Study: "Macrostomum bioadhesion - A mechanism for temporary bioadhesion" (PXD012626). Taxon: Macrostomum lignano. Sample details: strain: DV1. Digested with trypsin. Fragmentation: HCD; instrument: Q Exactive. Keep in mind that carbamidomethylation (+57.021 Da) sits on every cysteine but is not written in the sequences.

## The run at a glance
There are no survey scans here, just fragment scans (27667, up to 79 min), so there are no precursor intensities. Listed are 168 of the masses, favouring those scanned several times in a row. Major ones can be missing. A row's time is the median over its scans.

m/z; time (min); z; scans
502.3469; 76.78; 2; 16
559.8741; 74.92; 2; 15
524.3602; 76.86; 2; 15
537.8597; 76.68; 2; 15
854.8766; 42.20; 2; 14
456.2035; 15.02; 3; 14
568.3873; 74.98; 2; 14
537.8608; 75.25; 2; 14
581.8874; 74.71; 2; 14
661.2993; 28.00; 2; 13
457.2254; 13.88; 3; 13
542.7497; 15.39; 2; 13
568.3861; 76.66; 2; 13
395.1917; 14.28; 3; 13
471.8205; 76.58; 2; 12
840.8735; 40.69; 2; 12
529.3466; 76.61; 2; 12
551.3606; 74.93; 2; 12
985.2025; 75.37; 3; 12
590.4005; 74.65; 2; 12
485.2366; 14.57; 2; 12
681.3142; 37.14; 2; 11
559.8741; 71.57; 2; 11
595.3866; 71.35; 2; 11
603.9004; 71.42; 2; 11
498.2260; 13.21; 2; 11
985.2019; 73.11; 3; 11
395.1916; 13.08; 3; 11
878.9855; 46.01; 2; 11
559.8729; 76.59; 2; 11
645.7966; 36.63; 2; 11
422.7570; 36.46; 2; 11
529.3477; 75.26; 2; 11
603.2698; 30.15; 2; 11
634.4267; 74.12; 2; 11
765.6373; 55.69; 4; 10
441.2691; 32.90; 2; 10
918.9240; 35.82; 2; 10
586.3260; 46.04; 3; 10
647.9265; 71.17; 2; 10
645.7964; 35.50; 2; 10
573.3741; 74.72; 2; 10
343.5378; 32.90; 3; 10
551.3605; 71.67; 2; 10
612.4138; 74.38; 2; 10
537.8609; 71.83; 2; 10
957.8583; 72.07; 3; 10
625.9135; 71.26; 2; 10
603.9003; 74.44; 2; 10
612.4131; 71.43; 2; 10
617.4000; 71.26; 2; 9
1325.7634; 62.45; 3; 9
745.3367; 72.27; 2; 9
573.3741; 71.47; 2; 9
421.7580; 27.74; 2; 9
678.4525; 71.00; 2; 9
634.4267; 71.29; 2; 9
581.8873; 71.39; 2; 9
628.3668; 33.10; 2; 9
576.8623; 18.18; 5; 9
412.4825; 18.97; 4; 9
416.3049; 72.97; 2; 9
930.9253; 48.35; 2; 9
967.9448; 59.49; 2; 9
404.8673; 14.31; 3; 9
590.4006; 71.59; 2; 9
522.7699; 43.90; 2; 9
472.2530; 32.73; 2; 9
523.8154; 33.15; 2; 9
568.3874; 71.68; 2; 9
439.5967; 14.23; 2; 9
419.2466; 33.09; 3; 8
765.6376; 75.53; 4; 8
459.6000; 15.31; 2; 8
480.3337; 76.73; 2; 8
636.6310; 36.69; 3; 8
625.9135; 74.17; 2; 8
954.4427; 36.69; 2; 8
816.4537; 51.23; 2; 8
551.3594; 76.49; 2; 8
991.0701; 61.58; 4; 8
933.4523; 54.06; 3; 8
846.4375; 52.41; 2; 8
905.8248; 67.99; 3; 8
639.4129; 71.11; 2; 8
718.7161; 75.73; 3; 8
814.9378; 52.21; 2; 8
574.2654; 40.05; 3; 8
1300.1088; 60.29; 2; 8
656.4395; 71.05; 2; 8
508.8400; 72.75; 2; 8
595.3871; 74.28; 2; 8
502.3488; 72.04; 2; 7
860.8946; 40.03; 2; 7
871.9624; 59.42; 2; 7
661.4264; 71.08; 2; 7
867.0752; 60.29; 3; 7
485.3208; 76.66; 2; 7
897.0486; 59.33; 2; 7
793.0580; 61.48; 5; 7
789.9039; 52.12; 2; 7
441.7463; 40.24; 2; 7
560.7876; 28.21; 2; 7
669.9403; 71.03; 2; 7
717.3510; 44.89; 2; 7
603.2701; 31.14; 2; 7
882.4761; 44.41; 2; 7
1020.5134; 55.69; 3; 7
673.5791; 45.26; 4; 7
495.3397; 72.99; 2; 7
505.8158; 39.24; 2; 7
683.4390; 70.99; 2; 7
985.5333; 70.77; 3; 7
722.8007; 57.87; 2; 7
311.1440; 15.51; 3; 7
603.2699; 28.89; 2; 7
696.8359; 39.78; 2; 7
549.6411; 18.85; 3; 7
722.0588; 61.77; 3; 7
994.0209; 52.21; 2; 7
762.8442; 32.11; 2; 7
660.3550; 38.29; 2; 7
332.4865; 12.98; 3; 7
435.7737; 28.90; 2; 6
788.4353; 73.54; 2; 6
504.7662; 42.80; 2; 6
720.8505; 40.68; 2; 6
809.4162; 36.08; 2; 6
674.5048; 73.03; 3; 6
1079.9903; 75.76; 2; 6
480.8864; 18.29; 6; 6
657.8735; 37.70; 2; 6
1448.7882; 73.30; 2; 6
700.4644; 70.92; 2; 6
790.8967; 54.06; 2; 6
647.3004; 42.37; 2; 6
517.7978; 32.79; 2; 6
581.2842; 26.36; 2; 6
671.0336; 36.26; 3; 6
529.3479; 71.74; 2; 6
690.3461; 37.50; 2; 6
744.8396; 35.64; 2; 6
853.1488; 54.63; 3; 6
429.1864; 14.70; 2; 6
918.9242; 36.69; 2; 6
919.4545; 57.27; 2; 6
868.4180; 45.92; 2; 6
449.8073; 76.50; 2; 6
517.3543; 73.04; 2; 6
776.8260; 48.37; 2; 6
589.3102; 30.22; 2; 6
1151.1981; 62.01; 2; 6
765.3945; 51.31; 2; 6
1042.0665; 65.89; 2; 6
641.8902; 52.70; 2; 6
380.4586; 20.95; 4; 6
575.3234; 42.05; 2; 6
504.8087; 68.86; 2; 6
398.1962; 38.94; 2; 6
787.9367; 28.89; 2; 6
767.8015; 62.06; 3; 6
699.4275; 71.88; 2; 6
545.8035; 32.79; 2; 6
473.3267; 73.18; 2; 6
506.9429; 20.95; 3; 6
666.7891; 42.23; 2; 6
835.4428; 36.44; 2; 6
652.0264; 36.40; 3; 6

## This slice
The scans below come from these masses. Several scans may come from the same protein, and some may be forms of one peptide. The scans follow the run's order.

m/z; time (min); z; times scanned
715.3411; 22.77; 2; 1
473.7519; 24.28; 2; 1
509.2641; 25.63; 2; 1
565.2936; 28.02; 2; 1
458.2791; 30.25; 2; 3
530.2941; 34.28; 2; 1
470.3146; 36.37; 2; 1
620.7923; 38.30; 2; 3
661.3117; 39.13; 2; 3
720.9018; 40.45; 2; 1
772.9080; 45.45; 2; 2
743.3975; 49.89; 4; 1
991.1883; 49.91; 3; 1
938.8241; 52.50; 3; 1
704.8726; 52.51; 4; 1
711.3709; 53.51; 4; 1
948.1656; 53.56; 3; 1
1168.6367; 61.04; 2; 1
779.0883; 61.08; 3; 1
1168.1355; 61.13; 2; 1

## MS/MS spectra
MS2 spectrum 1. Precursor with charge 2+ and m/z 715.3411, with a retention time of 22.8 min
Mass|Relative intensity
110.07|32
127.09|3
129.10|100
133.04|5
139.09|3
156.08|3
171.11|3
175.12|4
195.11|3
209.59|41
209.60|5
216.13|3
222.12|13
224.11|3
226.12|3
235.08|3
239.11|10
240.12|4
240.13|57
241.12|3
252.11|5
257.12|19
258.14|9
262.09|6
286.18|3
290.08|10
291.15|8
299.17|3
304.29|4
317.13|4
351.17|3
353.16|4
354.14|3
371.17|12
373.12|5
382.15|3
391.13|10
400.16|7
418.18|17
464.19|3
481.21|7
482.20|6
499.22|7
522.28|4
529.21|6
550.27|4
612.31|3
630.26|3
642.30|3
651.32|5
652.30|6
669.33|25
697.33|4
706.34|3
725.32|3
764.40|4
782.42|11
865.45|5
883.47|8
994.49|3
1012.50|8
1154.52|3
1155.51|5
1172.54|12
Interpretation: EKCETLGLQNHT
Estimated probability: 0.99
Not ruled out: nothing close
Explained peaks:
y2 +HT: 257.12
y3 +N: 371.17
y4 +Q: 499.22
y5 +L: 612.31
y6 +G: 669.33
y7 +L: 782.42
y8 +T: 883.47
y9 +E: 1012.50
y10 +C: 1172.54
b2 +EK: 258.14
b3 +C: 418.18
y2-18: 239.11
y3-18: 353.16
y3-17: 354.14
y4-18: 481.21
y4-17: 482.20
y6-18: 651.32
y6-17: 652.30
y7-18: 764.40
y8-18: 865.45
y9-18: 994.49
y10-18: 1154.52
y10-17: 1155.51
y11-17^2: 642.30
b2-18: 240.13
b2-17: 241.12
b3-18: 400.16
b4-18: 529.21
b5-18: 630.26
prec-18^2: 706.34
int(LG): 171.11
int(NH-28): 224.11
int(NH): 252.11
int(CE-28): 262.09
int(CE): 290.08
int(GLQ): 299.17
int(CET-18): 373.12
int(CET): 391.13
imm H: 110.07
imm C(cam): 133.04

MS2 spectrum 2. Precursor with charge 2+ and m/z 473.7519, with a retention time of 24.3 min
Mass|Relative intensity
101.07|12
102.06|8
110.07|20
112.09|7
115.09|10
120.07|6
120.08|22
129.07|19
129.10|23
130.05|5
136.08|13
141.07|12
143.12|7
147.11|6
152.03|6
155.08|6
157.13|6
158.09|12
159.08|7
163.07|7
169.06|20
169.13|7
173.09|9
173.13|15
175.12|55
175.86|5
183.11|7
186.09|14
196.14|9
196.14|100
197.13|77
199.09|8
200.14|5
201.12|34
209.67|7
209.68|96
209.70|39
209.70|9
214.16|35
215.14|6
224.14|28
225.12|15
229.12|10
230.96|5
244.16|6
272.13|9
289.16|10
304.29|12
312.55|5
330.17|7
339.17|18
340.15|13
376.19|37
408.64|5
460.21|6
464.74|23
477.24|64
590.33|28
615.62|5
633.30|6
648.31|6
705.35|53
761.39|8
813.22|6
Interpretation: QLDLTSNR
Estimated probability: 0.99
Not ruled out: nothing close
Explained peaks:
y1 +R: 175.12
y2 +N: 289.16
y3 +S: 376.19
y4 +T: 477.24
y5 +L: 590.33
y6 +D: 705.35
y1-17: 158.09
y2-17: 272.13
y4-17: 460.21
b2-18: 224.14
b2-17: 225.12
b3-18: 339.17
b3-17: 340.15
a1: 101.07
a2: 214.16
prec-18^2: 464.74
int(DLT): 330.17
imm R-17: 112.09

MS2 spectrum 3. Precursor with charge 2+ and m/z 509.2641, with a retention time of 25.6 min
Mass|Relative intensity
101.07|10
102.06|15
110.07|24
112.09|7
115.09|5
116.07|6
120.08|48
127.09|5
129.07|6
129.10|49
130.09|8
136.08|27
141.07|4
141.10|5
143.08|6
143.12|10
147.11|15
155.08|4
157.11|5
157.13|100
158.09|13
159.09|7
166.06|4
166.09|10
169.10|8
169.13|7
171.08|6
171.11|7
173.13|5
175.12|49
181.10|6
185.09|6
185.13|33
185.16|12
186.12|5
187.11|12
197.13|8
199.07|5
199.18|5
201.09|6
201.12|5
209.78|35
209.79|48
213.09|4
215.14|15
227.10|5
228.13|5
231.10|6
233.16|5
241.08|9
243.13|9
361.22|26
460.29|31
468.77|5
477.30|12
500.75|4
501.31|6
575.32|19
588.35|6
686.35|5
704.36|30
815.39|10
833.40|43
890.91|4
Interpretation: ALEEDVSVR
Estimated probability: 0.99
Not ruled out: nothing close
Explained peaks:
y1 +R: 175.12
y3 +SV: 361.22
y4 +V: 460.29
y5 +D: 575.32
y6 +E: 704.36
y7 +E: 833.40
b2 +AL: 185.13
y1-18: 157.11
y1-17: 158.09
y6-18: 686.35
y7-18: 815.39
a2: 157.13
prec-17^2: 500.75
imm E: 102.06
imm R-17: 112.09

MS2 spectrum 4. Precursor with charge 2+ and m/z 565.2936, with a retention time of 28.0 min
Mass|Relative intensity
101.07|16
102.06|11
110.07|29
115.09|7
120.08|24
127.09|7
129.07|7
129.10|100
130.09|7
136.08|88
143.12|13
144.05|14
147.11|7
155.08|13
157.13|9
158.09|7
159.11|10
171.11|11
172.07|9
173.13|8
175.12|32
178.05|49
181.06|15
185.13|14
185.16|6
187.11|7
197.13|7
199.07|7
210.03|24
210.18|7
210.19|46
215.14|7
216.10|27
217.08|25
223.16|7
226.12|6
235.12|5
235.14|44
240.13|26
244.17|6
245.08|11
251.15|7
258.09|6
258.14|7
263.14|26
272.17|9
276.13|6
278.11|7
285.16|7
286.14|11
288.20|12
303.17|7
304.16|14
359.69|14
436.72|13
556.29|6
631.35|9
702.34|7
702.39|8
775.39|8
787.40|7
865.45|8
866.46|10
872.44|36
Interpretation: KEPGPYWPR
Estimated probability: 0.99
Not ruled out: nothing close
Explained peaks:
y1 +R: 175.12
y2 +P: 272.17
y5^2 +PYW: 359.69
y6 +G: 775.39
y7 +P: 872.44
y7^2: 436.72
b2 +KE: 258.14
y1-17: 158.09
b2-18: 240.13
prec-18^2: 556.29
imm E: 102.06
imm Y: 136.08

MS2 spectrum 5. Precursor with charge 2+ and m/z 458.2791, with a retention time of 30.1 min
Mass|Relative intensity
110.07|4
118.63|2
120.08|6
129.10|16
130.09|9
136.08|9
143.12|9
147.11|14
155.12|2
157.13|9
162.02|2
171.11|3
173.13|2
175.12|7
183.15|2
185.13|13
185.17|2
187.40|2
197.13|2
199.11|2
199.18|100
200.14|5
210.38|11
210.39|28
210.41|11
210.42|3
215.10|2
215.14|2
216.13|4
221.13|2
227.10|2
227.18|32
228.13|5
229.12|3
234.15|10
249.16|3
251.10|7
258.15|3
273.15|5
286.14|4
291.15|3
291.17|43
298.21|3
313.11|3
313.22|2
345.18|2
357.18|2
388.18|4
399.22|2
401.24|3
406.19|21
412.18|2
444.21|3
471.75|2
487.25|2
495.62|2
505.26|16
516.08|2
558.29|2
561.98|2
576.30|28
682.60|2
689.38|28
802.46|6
Interpretation: ILIAVDGSK
Estimated probability: 0.99
Not ruled out: nothing close
Explained peaks:
y1 +K: 147.11
y2 +S: 234.15
y3 +G: 291.17
y4 +D: 406.19
y5 +V: 505.26
y6 +A: 576.30
y7 +I: 689.38
y8 +L: 802.46
b2 +IL: 227.18
y1-18: 129.10
y1-17: 130.09
y2-18: 216.13
y3-18: 273.15
y4-18: 388.18
y5-18: 487.25
y6-18: 558.29
a2: 199.18
int(AV-28): 143.12
int(IA-28): 157.13
int(AV): 171.11
int(IA): 185.13
int(VD): 215.10
int(AVD): 286.14
int(LIA): 298.21
int(IAVD): 399.22

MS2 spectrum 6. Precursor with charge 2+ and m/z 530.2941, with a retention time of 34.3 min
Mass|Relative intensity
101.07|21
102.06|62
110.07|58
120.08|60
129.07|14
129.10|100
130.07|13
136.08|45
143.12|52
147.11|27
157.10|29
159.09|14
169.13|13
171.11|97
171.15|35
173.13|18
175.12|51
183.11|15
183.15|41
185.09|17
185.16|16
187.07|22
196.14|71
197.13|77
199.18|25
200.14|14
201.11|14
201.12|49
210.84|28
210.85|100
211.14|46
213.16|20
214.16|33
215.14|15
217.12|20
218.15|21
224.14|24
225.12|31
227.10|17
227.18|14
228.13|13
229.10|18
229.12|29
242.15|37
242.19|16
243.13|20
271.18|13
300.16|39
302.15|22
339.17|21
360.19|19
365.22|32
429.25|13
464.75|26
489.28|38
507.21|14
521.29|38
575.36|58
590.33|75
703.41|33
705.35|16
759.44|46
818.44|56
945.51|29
Compared with scan 2, the neutral mass is about 113.08 Da heavier. Shifted by that mass: scan 2's y3 to 489.28 (y4 here), y4 to 590.33 (y5 here), y5 to 703.41 (y6 here), y6 to 818.44 (y7 here).
Interpretation: QLDLTSNRL
Estimated probability: 0.99
Not ruled out: nothing close
Explained peaks:
y4: 489.28
y5 +T: 590.33
y6 +L: 703.41
y7 +D: 818.44
b2 +QL: 242.15
b8^2: 464.75
y2-17: 271.18
b2-18: 224.14
b2-17: 225.12
b3-18: 339.17
a1: 101.07
a2: 214.16
prec-18^2: 521.29

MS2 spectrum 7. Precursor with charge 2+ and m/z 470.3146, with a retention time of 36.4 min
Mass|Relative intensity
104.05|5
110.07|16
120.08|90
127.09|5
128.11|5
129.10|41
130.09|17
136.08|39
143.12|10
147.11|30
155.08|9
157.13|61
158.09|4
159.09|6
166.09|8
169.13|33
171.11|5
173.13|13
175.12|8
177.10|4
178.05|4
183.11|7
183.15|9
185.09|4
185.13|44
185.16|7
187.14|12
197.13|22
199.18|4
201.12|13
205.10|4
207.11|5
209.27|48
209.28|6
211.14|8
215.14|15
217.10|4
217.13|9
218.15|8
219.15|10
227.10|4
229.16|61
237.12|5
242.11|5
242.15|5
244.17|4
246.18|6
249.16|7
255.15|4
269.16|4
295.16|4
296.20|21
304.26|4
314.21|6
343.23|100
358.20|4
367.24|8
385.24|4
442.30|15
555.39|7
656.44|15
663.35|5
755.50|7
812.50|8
Interpretation: LAVTIVPVK
Estimated probability: 0.99
Not ruled out: nothing close
Explained peaks:
y1 +K: 147.11
y2 +V: 246.18
y3 +P: 343.23
y4 +V: 442.30
y5 +I: 555.39
y6 +T: 656.44
y7 +V: 755.50
b2 +LA: 185.13
b4 +VT: 385.24
y1-18: 129.10
y1-17: 130.09
y2-17: 229.16
b4-18: 367.24
a2: 157.13
int(VPV): 296.20
int(VTI): 314.21

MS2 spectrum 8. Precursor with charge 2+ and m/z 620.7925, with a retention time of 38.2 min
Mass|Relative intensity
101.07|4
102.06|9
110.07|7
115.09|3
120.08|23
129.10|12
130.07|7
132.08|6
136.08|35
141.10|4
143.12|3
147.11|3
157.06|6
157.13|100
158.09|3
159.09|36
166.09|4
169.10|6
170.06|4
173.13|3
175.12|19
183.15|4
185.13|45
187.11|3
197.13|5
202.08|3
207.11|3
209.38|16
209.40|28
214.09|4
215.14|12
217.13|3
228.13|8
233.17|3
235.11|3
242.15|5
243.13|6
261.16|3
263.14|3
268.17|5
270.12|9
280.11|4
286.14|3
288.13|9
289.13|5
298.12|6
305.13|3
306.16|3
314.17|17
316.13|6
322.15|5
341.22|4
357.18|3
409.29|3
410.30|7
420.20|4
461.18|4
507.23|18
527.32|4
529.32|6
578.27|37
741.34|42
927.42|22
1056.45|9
Interpretation: ALEWYASNMR
Estimated probability: 0.99
Not ruled out: nothing close
Explained peaks:
y1 +R: 175.12
y2 +M: 306.16
y3 +N: 420.20
y4 +S: 507.23
y5 +A: 578.27
y6 +Y: 741.34
y7 +W: 927.42
y8 +E: 1056.45
b2 +AL: 185.13
b3 +E: 314.17
y1-17: 158.09
y2-17: 289.13
a2: 157.13
int(SN): 202.08
int(YA-28): 207.11
int(LE-28): 215.14
int(YA): 235.11
int(LE): 243.13
int(EW-28): 288.13
int(EW-18): 298.12
int(EW): 316.13
imm E: 102.06
imm Y: 136.08
imm W: 159.09

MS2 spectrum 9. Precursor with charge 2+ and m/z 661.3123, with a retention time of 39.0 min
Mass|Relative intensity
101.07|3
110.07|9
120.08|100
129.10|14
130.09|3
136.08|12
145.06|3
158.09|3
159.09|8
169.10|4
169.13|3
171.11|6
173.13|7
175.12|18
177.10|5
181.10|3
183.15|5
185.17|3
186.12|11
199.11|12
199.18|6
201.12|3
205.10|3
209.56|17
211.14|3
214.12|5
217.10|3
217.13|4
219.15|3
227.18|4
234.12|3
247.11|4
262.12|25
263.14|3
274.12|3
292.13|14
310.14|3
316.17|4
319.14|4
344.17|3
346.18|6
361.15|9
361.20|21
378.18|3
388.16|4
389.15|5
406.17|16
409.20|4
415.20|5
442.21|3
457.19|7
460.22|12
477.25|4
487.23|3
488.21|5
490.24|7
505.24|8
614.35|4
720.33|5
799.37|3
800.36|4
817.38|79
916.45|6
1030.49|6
Interpretation: SGFNVPTEEWR
Estimated probability: 0.99
Not ruled out: nothing close
Explained peaks:
y1 +R: 175.12
y2 +W: 361.20
y3 +E: 490.24
y5 +TE: 720.33
y6 +P: 817.38
y6^2: 409.20
y7 +V: 916.45
y8 +N: 1030.49
b2 +SG: 145.06
b3 +F: 292.13
b4 +N: 406.17
b5 +V: 505.24
y1-17: 158.09
y2-17: 344.17
y6-18: 799.37
y6-17: 800.36
b3-18: 274.12
b4-18: 388.16
b4-17: 389.15
b5-18: 487.23
b5-17: 488.21
a4: 378.18
a5: 477.25
int(PT-28): 171.11
int(GF-28): 177.10
int(PT-18): 181.10
int(NV-28): 186.12
int(PT): 199.11
int(GF): 205.10
int(NV): 214.12
int(FN-28): 234.12
int(FN): 262.12
int(GFN): 319.14
int(PTEE): 457.19
imm F: 120.08
imm W: 159.09

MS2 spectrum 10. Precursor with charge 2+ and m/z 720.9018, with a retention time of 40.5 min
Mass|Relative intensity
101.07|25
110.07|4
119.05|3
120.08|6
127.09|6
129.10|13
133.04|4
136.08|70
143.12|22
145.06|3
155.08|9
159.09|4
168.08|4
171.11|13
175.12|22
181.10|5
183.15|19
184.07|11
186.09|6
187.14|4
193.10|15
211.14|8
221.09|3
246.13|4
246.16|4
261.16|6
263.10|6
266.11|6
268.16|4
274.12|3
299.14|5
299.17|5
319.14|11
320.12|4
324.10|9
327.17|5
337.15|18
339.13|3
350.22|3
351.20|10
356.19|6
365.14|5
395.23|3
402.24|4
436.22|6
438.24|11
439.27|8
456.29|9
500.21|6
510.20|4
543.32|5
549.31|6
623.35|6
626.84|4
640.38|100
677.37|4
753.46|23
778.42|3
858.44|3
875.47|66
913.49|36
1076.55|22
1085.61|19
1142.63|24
Interpretation: GLQGPIPTQFGAVR
Estimated probability: 0.99
Not ruled out: nothing close
Explained peaks:
y1 +R: 175.12
y4 +GAV: 402.24
y5 +F: 549.31
y6 +Q: 677.37
y7 +T: 778.42
y8 +P: 875.47
y8^2: 438.24
y10 +PI: 1085.61
y11 +G: 1142.63
b2 +GL: 171.11
b3 +Q: 299.17
b4 +G: 356.19
y8-17: 858.44
y12-18^2: 626.84
b5-17: 436.22
a2: 143.12
int(GPI): 268.16
int(PTQ): 327.17
imm Q: 101.07
imm F: 120.08

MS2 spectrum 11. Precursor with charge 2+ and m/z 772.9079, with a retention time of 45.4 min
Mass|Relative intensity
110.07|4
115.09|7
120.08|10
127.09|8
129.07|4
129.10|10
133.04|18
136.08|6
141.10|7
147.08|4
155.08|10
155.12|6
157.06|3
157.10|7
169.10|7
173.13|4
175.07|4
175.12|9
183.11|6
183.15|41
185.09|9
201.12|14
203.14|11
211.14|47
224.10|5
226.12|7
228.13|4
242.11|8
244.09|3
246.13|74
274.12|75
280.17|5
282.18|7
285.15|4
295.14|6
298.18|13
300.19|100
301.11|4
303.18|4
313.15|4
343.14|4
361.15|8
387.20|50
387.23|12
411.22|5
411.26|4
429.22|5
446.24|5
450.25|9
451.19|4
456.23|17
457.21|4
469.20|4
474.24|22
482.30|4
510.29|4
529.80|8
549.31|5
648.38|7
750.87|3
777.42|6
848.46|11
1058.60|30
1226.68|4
Interpretation: SSSGPAPLAEVVFQR
Estimated probability: 0.99
Not ruled out: nothing close
Explained peaks:
y1 +R: 175.12
y2 +Q: 303.18
y3 +F: 450.25
y4 +V: 549.31
y5 +V: 648.38
y6 +E: 777.42
y7 +A: 848.46
y9 +PL: 1058.60
y9^2: 529.80
y11 +PA: 1226.68
b2 +SS: 175.07
b2-18: 157.06
b3-18: 244.09
b4-18: 301.11
b6-18: 469.20
a2: 147.08
imm F: 120.08

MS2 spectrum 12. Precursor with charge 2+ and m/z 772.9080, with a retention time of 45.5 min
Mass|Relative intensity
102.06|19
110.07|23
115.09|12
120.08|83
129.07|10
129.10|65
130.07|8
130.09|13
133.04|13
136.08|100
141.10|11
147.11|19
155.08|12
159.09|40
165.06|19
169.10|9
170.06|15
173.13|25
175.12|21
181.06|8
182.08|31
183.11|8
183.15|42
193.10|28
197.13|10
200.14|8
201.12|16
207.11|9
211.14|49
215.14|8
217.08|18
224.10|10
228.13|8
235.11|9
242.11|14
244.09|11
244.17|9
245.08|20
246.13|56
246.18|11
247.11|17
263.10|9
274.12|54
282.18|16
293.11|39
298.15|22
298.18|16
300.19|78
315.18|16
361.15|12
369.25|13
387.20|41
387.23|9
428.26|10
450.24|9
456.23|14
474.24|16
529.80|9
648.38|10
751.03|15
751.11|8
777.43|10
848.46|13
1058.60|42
Same precursor as scan 11 and at about the same time. Shared peaks include scan 11's y1, y3, y5, y6, y7, y9 and y9^2.
Interpretation: SSSGPAPLAEVVFQR
Estimated probability: 0.90
Not ruled out: nothing close
Explained peaks:
y1 +R: 175.12
y3 +FQ: 450.24
y5 +VV: 648.38
y6 +E: 777.43
y7 +A: 848.46
y9 +PL: 1058.60
y9^2: 529.80
b3-18: 244.09
imm E: 102.06
imm F: 120.08

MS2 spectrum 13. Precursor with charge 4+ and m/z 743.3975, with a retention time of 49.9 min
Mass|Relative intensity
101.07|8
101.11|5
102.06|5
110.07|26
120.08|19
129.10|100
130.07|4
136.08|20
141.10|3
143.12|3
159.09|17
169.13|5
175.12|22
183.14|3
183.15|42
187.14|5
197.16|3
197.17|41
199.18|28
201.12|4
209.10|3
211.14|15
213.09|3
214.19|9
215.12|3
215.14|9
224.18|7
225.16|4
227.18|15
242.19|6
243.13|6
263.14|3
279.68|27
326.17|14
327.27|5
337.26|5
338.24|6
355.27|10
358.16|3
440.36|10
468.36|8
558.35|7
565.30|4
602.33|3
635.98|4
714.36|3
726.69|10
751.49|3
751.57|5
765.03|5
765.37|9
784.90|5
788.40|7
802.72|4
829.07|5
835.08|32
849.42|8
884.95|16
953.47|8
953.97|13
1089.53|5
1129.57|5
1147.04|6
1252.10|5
Interpretation: KILIPLDGSQHAEAAYQWYLDNIRR
Estimated probability: 0.99
Not ruled out: nothing close
Explained peaks:
y1 +R: 175.12
y4 +NIR: 558.35
y4^2: 279.68
y12^2: 784.90
y13^2 +E: 849.42
y14^2 +A: 884.95
y15^2 +H: 953.47
y15^3: 635.98
y18^2 +GSQ: 1089.53
y18^3: 726.69
y19^2 +D: 1147.04
y19^3: 765.03
y20^3 +L: 802.72
y21^2 +P: 1252.10
y21^3: 835.08
b2 +KI: 242.19
b3 +L: 355.27
b4 +I: 468.36
b2-18: 224.18
b2-17: 225.16
b3-18: 337.26
b3-17: 338.24
b3-18^2: 169.13
a1: 101.11
a2: 214.19
a3: 327.27
a4: 440.36
int(IP-28): 183.15
int(IL-28): 199.18
int(HA): 209.10
int(IP): 211.14
int(IL): 227.18
int(PLD): 326.17
imm Q: 101.07
imm E: 102.06
imm H: 110.07
imm Y: 136.08
imm W: 159.09
y19^3 M+1: 765.37
y15^2 M+1: 953.97

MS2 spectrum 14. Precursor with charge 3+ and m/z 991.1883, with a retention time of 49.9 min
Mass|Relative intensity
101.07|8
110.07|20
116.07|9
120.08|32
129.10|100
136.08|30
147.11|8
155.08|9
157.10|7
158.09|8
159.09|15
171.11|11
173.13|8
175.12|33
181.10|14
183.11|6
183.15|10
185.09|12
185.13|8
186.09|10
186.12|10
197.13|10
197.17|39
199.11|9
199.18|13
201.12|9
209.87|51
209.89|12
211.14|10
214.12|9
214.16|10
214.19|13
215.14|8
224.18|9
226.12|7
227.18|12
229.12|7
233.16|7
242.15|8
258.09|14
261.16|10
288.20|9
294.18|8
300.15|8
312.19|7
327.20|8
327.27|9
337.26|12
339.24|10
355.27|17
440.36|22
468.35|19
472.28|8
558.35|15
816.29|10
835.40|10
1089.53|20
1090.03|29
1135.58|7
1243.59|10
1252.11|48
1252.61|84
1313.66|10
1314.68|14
Interpretation: KILIPLDGSQHAEAAYQWYLDNIRR with an M+1 precursor
Estimated probability: 0.75
Not ruled out: KILIPLDGSQHAEAAYQ(+0.98)WYLDNIRR (0.05); KILIPLDGSQ(+0.98)HAEAAYQWYLDNIRR (0.05)
Explained peaks, assuming the first:
y1 +R: 175.12
y4 +NIR: 558.35
y18^2: 1089.53
y21^2 +PLD: 1252.11
b3 +KIL: 355.27
b4 +I: 468.35
y1-17: 158.09
y21-17^2: 1243.59
b2-18: 224.18
b3-18: 337.26
a2: 214.19
a3: 327.27
a4: 440.36
imm Q: 101.07
imm H: 110.07
imm Y: 136.08
imm W: 159.09
y18^2 M+1: 1090.03
y21^2 M+1: 1252.61

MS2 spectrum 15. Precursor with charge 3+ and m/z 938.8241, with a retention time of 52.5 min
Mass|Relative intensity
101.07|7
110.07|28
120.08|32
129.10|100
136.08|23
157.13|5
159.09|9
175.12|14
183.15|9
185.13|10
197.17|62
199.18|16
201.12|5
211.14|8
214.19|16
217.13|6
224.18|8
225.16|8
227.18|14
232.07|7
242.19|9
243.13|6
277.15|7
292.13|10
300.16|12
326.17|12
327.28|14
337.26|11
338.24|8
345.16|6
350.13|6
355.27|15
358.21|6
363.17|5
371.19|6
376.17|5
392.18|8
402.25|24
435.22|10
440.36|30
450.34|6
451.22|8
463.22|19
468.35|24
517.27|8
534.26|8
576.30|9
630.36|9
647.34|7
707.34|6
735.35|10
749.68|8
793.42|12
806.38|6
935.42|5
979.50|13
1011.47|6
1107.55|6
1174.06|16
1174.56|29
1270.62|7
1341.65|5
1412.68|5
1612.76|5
Compared with scan 13, this peptide measures about 156.11 Da lighter. Recurring here: scan 13's b2, b3, b4 and y1. Moved by the same mass, divided by the ion's charge: that scan's y4 to 402.25 (y3 here), y18^2 to 1011.47 (y17^2 here), y21^2 to 1174.06 (y20^2 here).
Interpretation: KILIPLDGSQHAEAAYQWYLDNIR
Estimated probability: 0.99
Not ruled out: nothing close
Explained peaks:
y1 +R: 175.12
y3 +NI: 402.25
y4 +D: 517.27
y5 +L: 630.36
y6 +Y: 793.42
y7 +W: 979.50
y8 +Q: 1107.55
y9 +Y: 1270.62
y10 +A: 1341.65
y11 +A: 1412.68
y13 +AE: 1612.76
y17^2: 1011.47
y20^2 +PLD: 1174.06
b2 +KI: 242.19
b3 +L: 355.27
b4 +I: 468.35
b2-18: 224.18
b2-17: 225.16
b3-18: 337.26
b3-17: 338.24
b4-18: 450.34
a2: 214.19
a3: 327.28
a4: 440.36
int(PLD): 326.17
int(AYQ): 363.17
int(YLD): 392.18
imm Q: 101.07
imm H: 110.07
imm Y: 136.08
imm W: 159.09
y20^2 M+1: 1174.56

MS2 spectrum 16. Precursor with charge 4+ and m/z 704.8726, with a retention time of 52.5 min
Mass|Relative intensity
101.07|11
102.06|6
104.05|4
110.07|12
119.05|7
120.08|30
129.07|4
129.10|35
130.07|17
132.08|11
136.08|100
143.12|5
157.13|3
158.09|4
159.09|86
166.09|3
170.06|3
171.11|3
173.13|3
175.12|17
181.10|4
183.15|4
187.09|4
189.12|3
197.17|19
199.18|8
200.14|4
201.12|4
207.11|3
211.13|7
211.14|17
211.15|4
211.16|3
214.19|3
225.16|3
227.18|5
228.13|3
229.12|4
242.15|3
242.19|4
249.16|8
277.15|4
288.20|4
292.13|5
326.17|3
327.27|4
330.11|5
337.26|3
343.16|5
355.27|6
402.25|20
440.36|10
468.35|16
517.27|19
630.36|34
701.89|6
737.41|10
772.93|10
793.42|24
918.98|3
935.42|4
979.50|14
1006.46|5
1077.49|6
Interpretation: KILIPLDGSQHAEAAYQWYLDNIR with an M+2 precursor
Estimated probability: 0.99
Not ruled out: nothing close
Explained peaks:
y1 +R: 175.12
y2 +I: 288.20
y3 +N: 402.25
y4 +D: 517.27
y5 +L: 630.36
y6 +Y: 793.42
y7 +W: 979.50
b2 +KI: 242.19
b3 +L: 355.27
b4 +I: 468.35
b13^2: 701.89
b14^2 +A: 737.41
b15^2 +A: 772.93
y1-17: 158.09
b2-17: 225.16
b3-18: 337.26
a2: 214.19
a3: 327.27
a4: 440.36
int(IP-28): 183.15
int(IL-28): 199.18
int(NI-28): 200.14
int(LD-28): 201.12
int(IP): 211.14
int(IL): 227.18
int(NI): 228.13
int(LD): 229.12
int(YL-28): 249.16
int(YL): 277.15
int(YQ): 292.13
int(PLD): 326.17
int(LDN): 343.16
imm Q: 101.07
imm E: 102.06
imm H: 110.07
imm Y: 136.08
imm W: 159.09

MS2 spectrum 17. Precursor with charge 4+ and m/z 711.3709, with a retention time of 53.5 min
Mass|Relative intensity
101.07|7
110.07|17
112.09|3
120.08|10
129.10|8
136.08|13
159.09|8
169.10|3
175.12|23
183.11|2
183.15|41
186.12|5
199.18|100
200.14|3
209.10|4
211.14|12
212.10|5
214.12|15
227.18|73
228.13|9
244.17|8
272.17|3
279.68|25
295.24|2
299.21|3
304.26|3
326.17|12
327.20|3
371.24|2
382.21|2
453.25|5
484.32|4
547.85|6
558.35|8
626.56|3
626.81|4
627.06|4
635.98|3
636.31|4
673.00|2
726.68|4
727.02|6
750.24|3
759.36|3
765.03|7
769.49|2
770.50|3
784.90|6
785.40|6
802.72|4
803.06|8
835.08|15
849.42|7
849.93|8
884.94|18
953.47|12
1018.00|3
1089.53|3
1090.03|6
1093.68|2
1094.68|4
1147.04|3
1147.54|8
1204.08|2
Relative to scan 13, the neutral mass is about 128.11 Da lighter. The peaks in common include scan 13's y15^2, y15^3, y18^2, y18^3, y19^2, y19^3, y20^3 and y21^3.
Interpretation: ILIPLDGSQHAEAAYQWYLDNIRR
Estimated probability: 0.90
Not ruled out: nothing close
Explained peaks:
y1 +R: 175.12
y4 +NIR: 558.35
y4^2: 279.68
y12^2: 784.90
y13^2 +E: 849.42
y14^2 +A: 884.94
y15^2 +H: 953.47
y15^3: 635.98
y18^2 +GSQ: 1089.53
y18^3: 726.68
y19^2 +D: 1147.04
y19^3: 765.03
y20^3 +L: 802.72
y21^3 +P: 835.08
y21^4: 626.56
b2 +IL: 227.18
a2: 199.18
int(IP-28): 183.15
int(NI-28): 200.14
int(HA): 209.10
int(IP): 211.14
int(NI): 228.13
int(PLD): 326.17
imm Q: 101.07
imm H: 110.07
imm R-17: 112.09
imm Y: 136.08
imm W: 159.09
y21^4 M+1: 626.81
y21^4 M+2: 627.06
y15^3 M+1: 636.31
y18^3 M+1: 727.02
y12^2 M+1: 785.40
y20^3 M+1: 803.06
y13^2 M+1: 849.93
y18^2 M+1: 1090.03
y19^2 M+1: 1147.54

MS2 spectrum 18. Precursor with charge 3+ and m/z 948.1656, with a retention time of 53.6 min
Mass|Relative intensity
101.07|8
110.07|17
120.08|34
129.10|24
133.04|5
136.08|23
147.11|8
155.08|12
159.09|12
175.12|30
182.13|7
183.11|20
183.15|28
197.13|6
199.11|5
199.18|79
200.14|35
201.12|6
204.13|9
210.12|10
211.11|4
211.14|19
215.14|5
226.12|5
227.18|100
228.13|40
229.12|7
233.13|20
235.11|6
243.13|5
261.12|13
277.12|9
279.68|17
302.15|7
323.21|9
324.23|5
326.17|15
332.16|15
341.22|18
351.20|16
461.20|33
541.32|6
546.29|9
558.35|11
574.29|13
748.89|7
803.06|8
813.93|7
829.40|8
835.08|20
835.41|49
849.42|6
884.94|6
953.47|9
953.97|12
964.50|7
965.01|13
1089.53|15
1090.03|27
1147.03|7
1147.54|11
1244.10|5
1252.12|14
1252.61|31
The same neutral mass as scan 17, in a different charge state and at about the same time. Recurring here: scan 17's y4, y4^2, y13^2, y14^2, y15^2, y18^2, y19^2 and y21^3.
Interpretation: ILIPLDGSQHAEAAYQWYLDNIRR
Estimated probability: 0.90
Not ruled out: nothing close
Explained peaks:
y1 +R: 175.12
y4 +NIR: 558.35
y4^2: 279.68
y13^2: 849.42
y14^2 +A: 884.94
y15^2 +H: 953.47
y18^2 +GSQ: 1089.53
y19^2 +D: 1147.03
y21^2 +PL: 1252.12
y21^3: 835.08
b2 +IL: 227.18
y4-17: 541.32
a2: 199.18
int(LIP): 324.23
int(PLD): 326.17
imm Q: 101.07
imm H: 110.07
imm Y: 136.08
imm W: 159.09
y21^3 M+1: 835.41
y15^2 M+1: 953.97
y18^2 M+1: 1090.03
y19^2 M+1: 1147.54
y21^2 M+1: 1252.61

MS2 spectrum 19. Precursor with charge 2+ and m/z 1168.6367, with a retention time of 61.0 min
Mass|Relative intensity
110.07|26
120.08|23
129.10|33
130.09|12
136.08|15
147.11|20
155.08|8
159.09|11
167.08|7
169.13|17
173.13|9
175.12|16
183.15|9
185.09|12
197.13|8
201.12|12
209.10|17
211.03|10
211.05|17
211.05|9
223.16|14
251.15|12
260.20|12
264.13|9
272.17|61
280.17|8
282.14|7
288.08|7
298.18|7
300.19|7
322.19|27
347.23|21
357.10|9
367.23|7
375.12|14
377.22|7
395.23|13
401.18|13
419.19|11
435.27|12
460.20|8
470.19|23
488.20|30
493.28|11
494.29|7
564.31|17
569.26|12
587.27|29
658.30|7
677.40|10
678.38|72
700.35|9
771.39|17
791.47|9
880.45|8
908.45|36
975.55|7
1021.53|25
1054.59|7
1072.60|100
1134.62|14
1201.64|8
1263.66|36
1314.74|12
Interpretation: DGDSLVIAHILEPPSLPSFSLK with an M+1 precursor
Estimated probability: 0.99
Not ruled out: nothing close
Explained peaks:
y1 +K: 147.11
y2 +L: 260.20
y3 +S: 347.23
y4 +F: 494.29
y6 +PS: 678.38
y7 +L: 791.47
y9 +PS: 975.55
y10 +P: 1072.60
y11 +E: 1201.64
y12 +L: 1314.74
b3 +DGD: 288.08
b4 +S: 375.12
b5 +L: 488.20
b6 +V: 587.27
b7 +I: 700.35
b8 +A: 771.39
b9 +H: 908.45
b10 +I: 1021.53
b11 +L: 1134.62
b12 +E: 1263.66
y1-18: 129.10
y1-17: 130.09
y10-18: 1054.59
b4-18: 357.10
b5-18: 470.19
b6-18: 569.26
a5: 460.20
a9: 880.45
int(PS-18): 167.08
int(SL-28): 173.13
int(PS): 185.09
int(SL): 201.12
int(AH): 209.10
int(HI-28): 223.16
int(HI): 251.15
int(PPS-18): 264.13
int(PSL-18): 280.17
int(PPS): 282.14
int(PSL): 298.18
int(SLV): 300.19
int(IAH): 322.19
int(PPSL): 395.23
int(PSFS): 419.19
int(IAHI): 435.27
int(HILE): 493.28
imm H: 110.07
imm F: 120.08

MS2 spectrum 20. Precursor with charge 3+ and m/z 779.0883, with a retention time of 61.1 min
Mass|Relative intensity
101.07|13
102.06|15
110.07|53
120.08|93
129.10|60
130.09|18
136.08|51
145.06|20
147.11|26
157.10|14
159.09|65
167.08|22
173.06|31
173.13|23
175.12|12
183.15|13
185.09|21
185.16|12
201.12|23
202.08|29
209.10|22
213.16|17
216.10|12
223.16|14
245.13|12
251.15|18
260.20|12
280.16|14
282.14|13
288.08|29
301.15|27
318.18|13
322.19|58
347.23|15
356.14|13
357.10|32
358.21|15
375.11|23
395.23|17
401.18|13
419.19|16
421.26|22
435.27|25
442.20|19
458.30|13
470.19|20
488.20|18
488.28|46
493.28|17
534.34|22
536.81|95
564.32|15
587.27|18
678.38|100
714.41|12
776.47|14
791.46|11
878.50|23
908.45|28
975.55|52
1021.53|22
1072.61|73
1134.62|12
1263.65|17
Interpretation: DGDSLVIAHILEPPSLPSFSLK
Estimated probability: 0.99
Not ruled out: nothing close
Explained peaks:
y1 +K: 147.11
y2 +L: 260.20
y3 +S: 347.23
y6 +PSF: 678.38
y7 +L: 791.46
y8 +S: 878.50
y9 +P: 975.55
y9^2: 488.28
y10 +P: 1072.61
y10^2: 536.81
y13^2 +ILE: 714.41
b2 +DG: 173.06
b3 +D: 288.08
b4 +S: 375.11
b5 +L: 488.20
b6 +V: 587.27
b9 +IAH: 908.45
b10 +I: 1021.53
b11 +L: 1134.62
b12 +E: 1263.65
y1-18: 129.10
y1-17: 130.09
b4-18: 357.10
b5-18: 470.19
a2: 145.06
int(PS-28): 157.10
int(PS-18): 167.08
int(SL-28): 173.13
int(PS): 185.09
int(LV-28): 185.16
int(SL): 201.12
int(AH): 209.10
int(LV): 213.16
int(HI-28): 223.16
int(HI): 251.15
int(PPS): 282.14
int(IAH): 322.19
int(PPSL): 395.23
int(PSFS): 419.19
int(VIAH): 421.26
int(IAHI): 435.27
int(HILE): 493.28
imm E: 102.06
imm H: 110.07
imm F: 120.08

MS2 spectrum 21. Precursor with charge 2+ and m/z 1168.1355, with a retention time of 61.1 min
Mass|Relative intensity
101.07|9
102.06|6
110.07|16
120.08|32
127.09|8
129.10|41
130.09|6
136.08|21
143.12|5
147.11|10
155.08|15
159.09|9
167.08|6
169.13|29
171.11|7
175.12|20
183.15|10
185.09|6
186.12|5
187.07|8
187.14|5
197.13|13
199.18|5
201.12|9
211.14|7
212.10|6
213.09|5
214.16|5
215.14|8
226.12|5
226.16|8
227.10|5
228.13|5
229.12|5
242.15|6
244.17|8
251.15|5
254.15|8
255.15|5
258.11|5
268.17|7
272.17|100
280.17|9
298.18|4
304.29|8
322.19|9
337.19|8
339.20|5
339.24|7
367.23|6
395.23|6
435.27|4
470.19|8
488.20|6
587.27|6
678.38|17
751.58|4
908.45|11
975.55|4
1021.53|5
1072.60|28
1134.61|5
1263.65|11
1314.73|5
The same neutral mass as scan 20, in a different charge state and at about the same time. Shared peaks include that scan's b9, b10, b11, b12, y1, y6, y9 and y10.
Interpretation: DGDSLVIAHILEPPSLPSFSLK
Estimated probability: 0.90
Not ruled out: nothing close
Explained peaks:
y1 +K: 147.11
y6: 678.38
y9 +PSL: 975.55
y10 +P: 1072.60
y12 +LE: 1314.73
b5: 488.20
b6 +V: 587.27
b9 +IAH: 908.45
b10 +I: 1021.53
b11 +L: 1134.61
b12 +E: 1263.65
y1-18: 129.10
y1-17: 130.09
b5-18: 470.19
int(PSL-18): 280.17
int(PSL): 298.18
int(IAH): 322.19
int(PPSL): 395.23
int(IAHI): 435.27
imm E: 102.06
imm H: 110.07
imm F: 120.08

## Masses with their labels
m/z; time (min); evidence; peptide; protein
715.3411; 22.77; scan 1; EKCETLGLQNHT; Uncharacterized protein (A0A267FSM9)
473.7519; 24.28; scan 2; QLDLTSNR; CS domain-containing protein (A0A267DLZ7)
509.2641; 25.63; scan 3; ALEEDVSVR; UspA domain-containing protein (A0A267FNF3)
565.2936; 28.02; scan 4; KEPGPYWPR; CS domain-containing protein (A0A267DLZ7)
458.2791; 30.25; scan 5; ILIAVDGSK; Uncharacterized protein (A0A267FSM9)
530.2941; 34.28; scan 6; QLDLTSNRL; CS domain-containing protein (A0A267DLZ7)
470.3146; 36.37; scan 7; LAVTIVPVK; UspA domain-containing protein (A0A267FNF3)
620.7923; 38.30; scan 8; ALEWYASNMR; Uncharacterized protein (A0A267FSM9)
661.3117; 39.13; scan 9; SGFNVPTEEWR; UspA domain-containing protein (A0A267FNF3)
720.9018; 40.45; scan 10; GLQGPIPTQFGAVR; Fibrinogen C-terminal domain-containing protein (A0A267GRT9)
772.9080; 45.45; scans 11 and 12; SSSGPAPLAEVVFQR; Fibrinogen C-terminal domain-containing protein (A0A267GRT9)
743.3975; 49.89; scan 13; KILIPLDGSQHAEAAYQWYLDNIRR; UspA domain-containing protein (A0A267FNF3)
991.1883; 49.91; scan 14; KILIPLDGSQHAEAAYQWYLDNIRR with an M+1 precursor (modification uncertain); UspA domain-containing protein (A0A267FNF3)
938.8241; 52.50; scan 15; KILIPLDGSQHAEAAYQWYLDNIR; UspA domain-containing protein (A0A267FNF3)
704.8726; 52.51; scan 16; KILIPLDGSQHAEAAYQWYLDNIR with an M+2 precursor; UspA domain-containing protein (A0A267FNF3)
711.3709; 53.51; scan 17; ILIPLDGSQHAEAAYQWYLDNIRR; UspA domain-containing protein (A0A267FNF3)
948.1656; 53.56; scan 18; ILIPLDGSQHAEAAYQWYLDNIRR; UspA domain-containing protein (A0A267FNF3)
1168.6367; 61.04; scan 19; DGDSLVIAHILEPPSLPSFSLK with an M+1 precursor; UspA domain-containing protein (A0A267FNF3)
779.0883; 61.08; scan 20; DGDSLVIAHILEPPSLPSFSLK; UspA domain-containing protein (A0A267FNF3)
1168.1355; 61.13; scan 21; DGDSLVIAHILEPPSLPSFSLK; UspA domain-containing protein (A0A267FNF3)

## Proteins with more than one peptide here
- Scans 1, 5 and 8: 3 peptides of Uncharacterized protein (BOX15_Mlig026982g1, A0A267FSM9). These scans cover residues 5-13, 18-27 and 79-90 of its 158 residues.
- Scans 2, 4 and 6: 3 peptides of CS domain-containing protein (BOX15_Mlig002275g3, A0A267DLZ7). These scans cover residues 40-48 and 92-100 of its 202 residues.
- Scans 3, 7, 9, 13, 14, 15, 16, 17, 18, 19, 20 and 21: 7 peptides of UspA domain-containing protein (BOX15_Mlig016470g1, A0A267FNF3). These scans cover residues 5-62, 74-82 and 144-152 of its 170 residues.
- Scans 10, 11 and 12: 2 peptides of Fibrinogen C-terminal domain-containing protein (BOX15_Mlig014133g1, A0A267GRT9). These scans cover residues 134-162 of its 333 residues.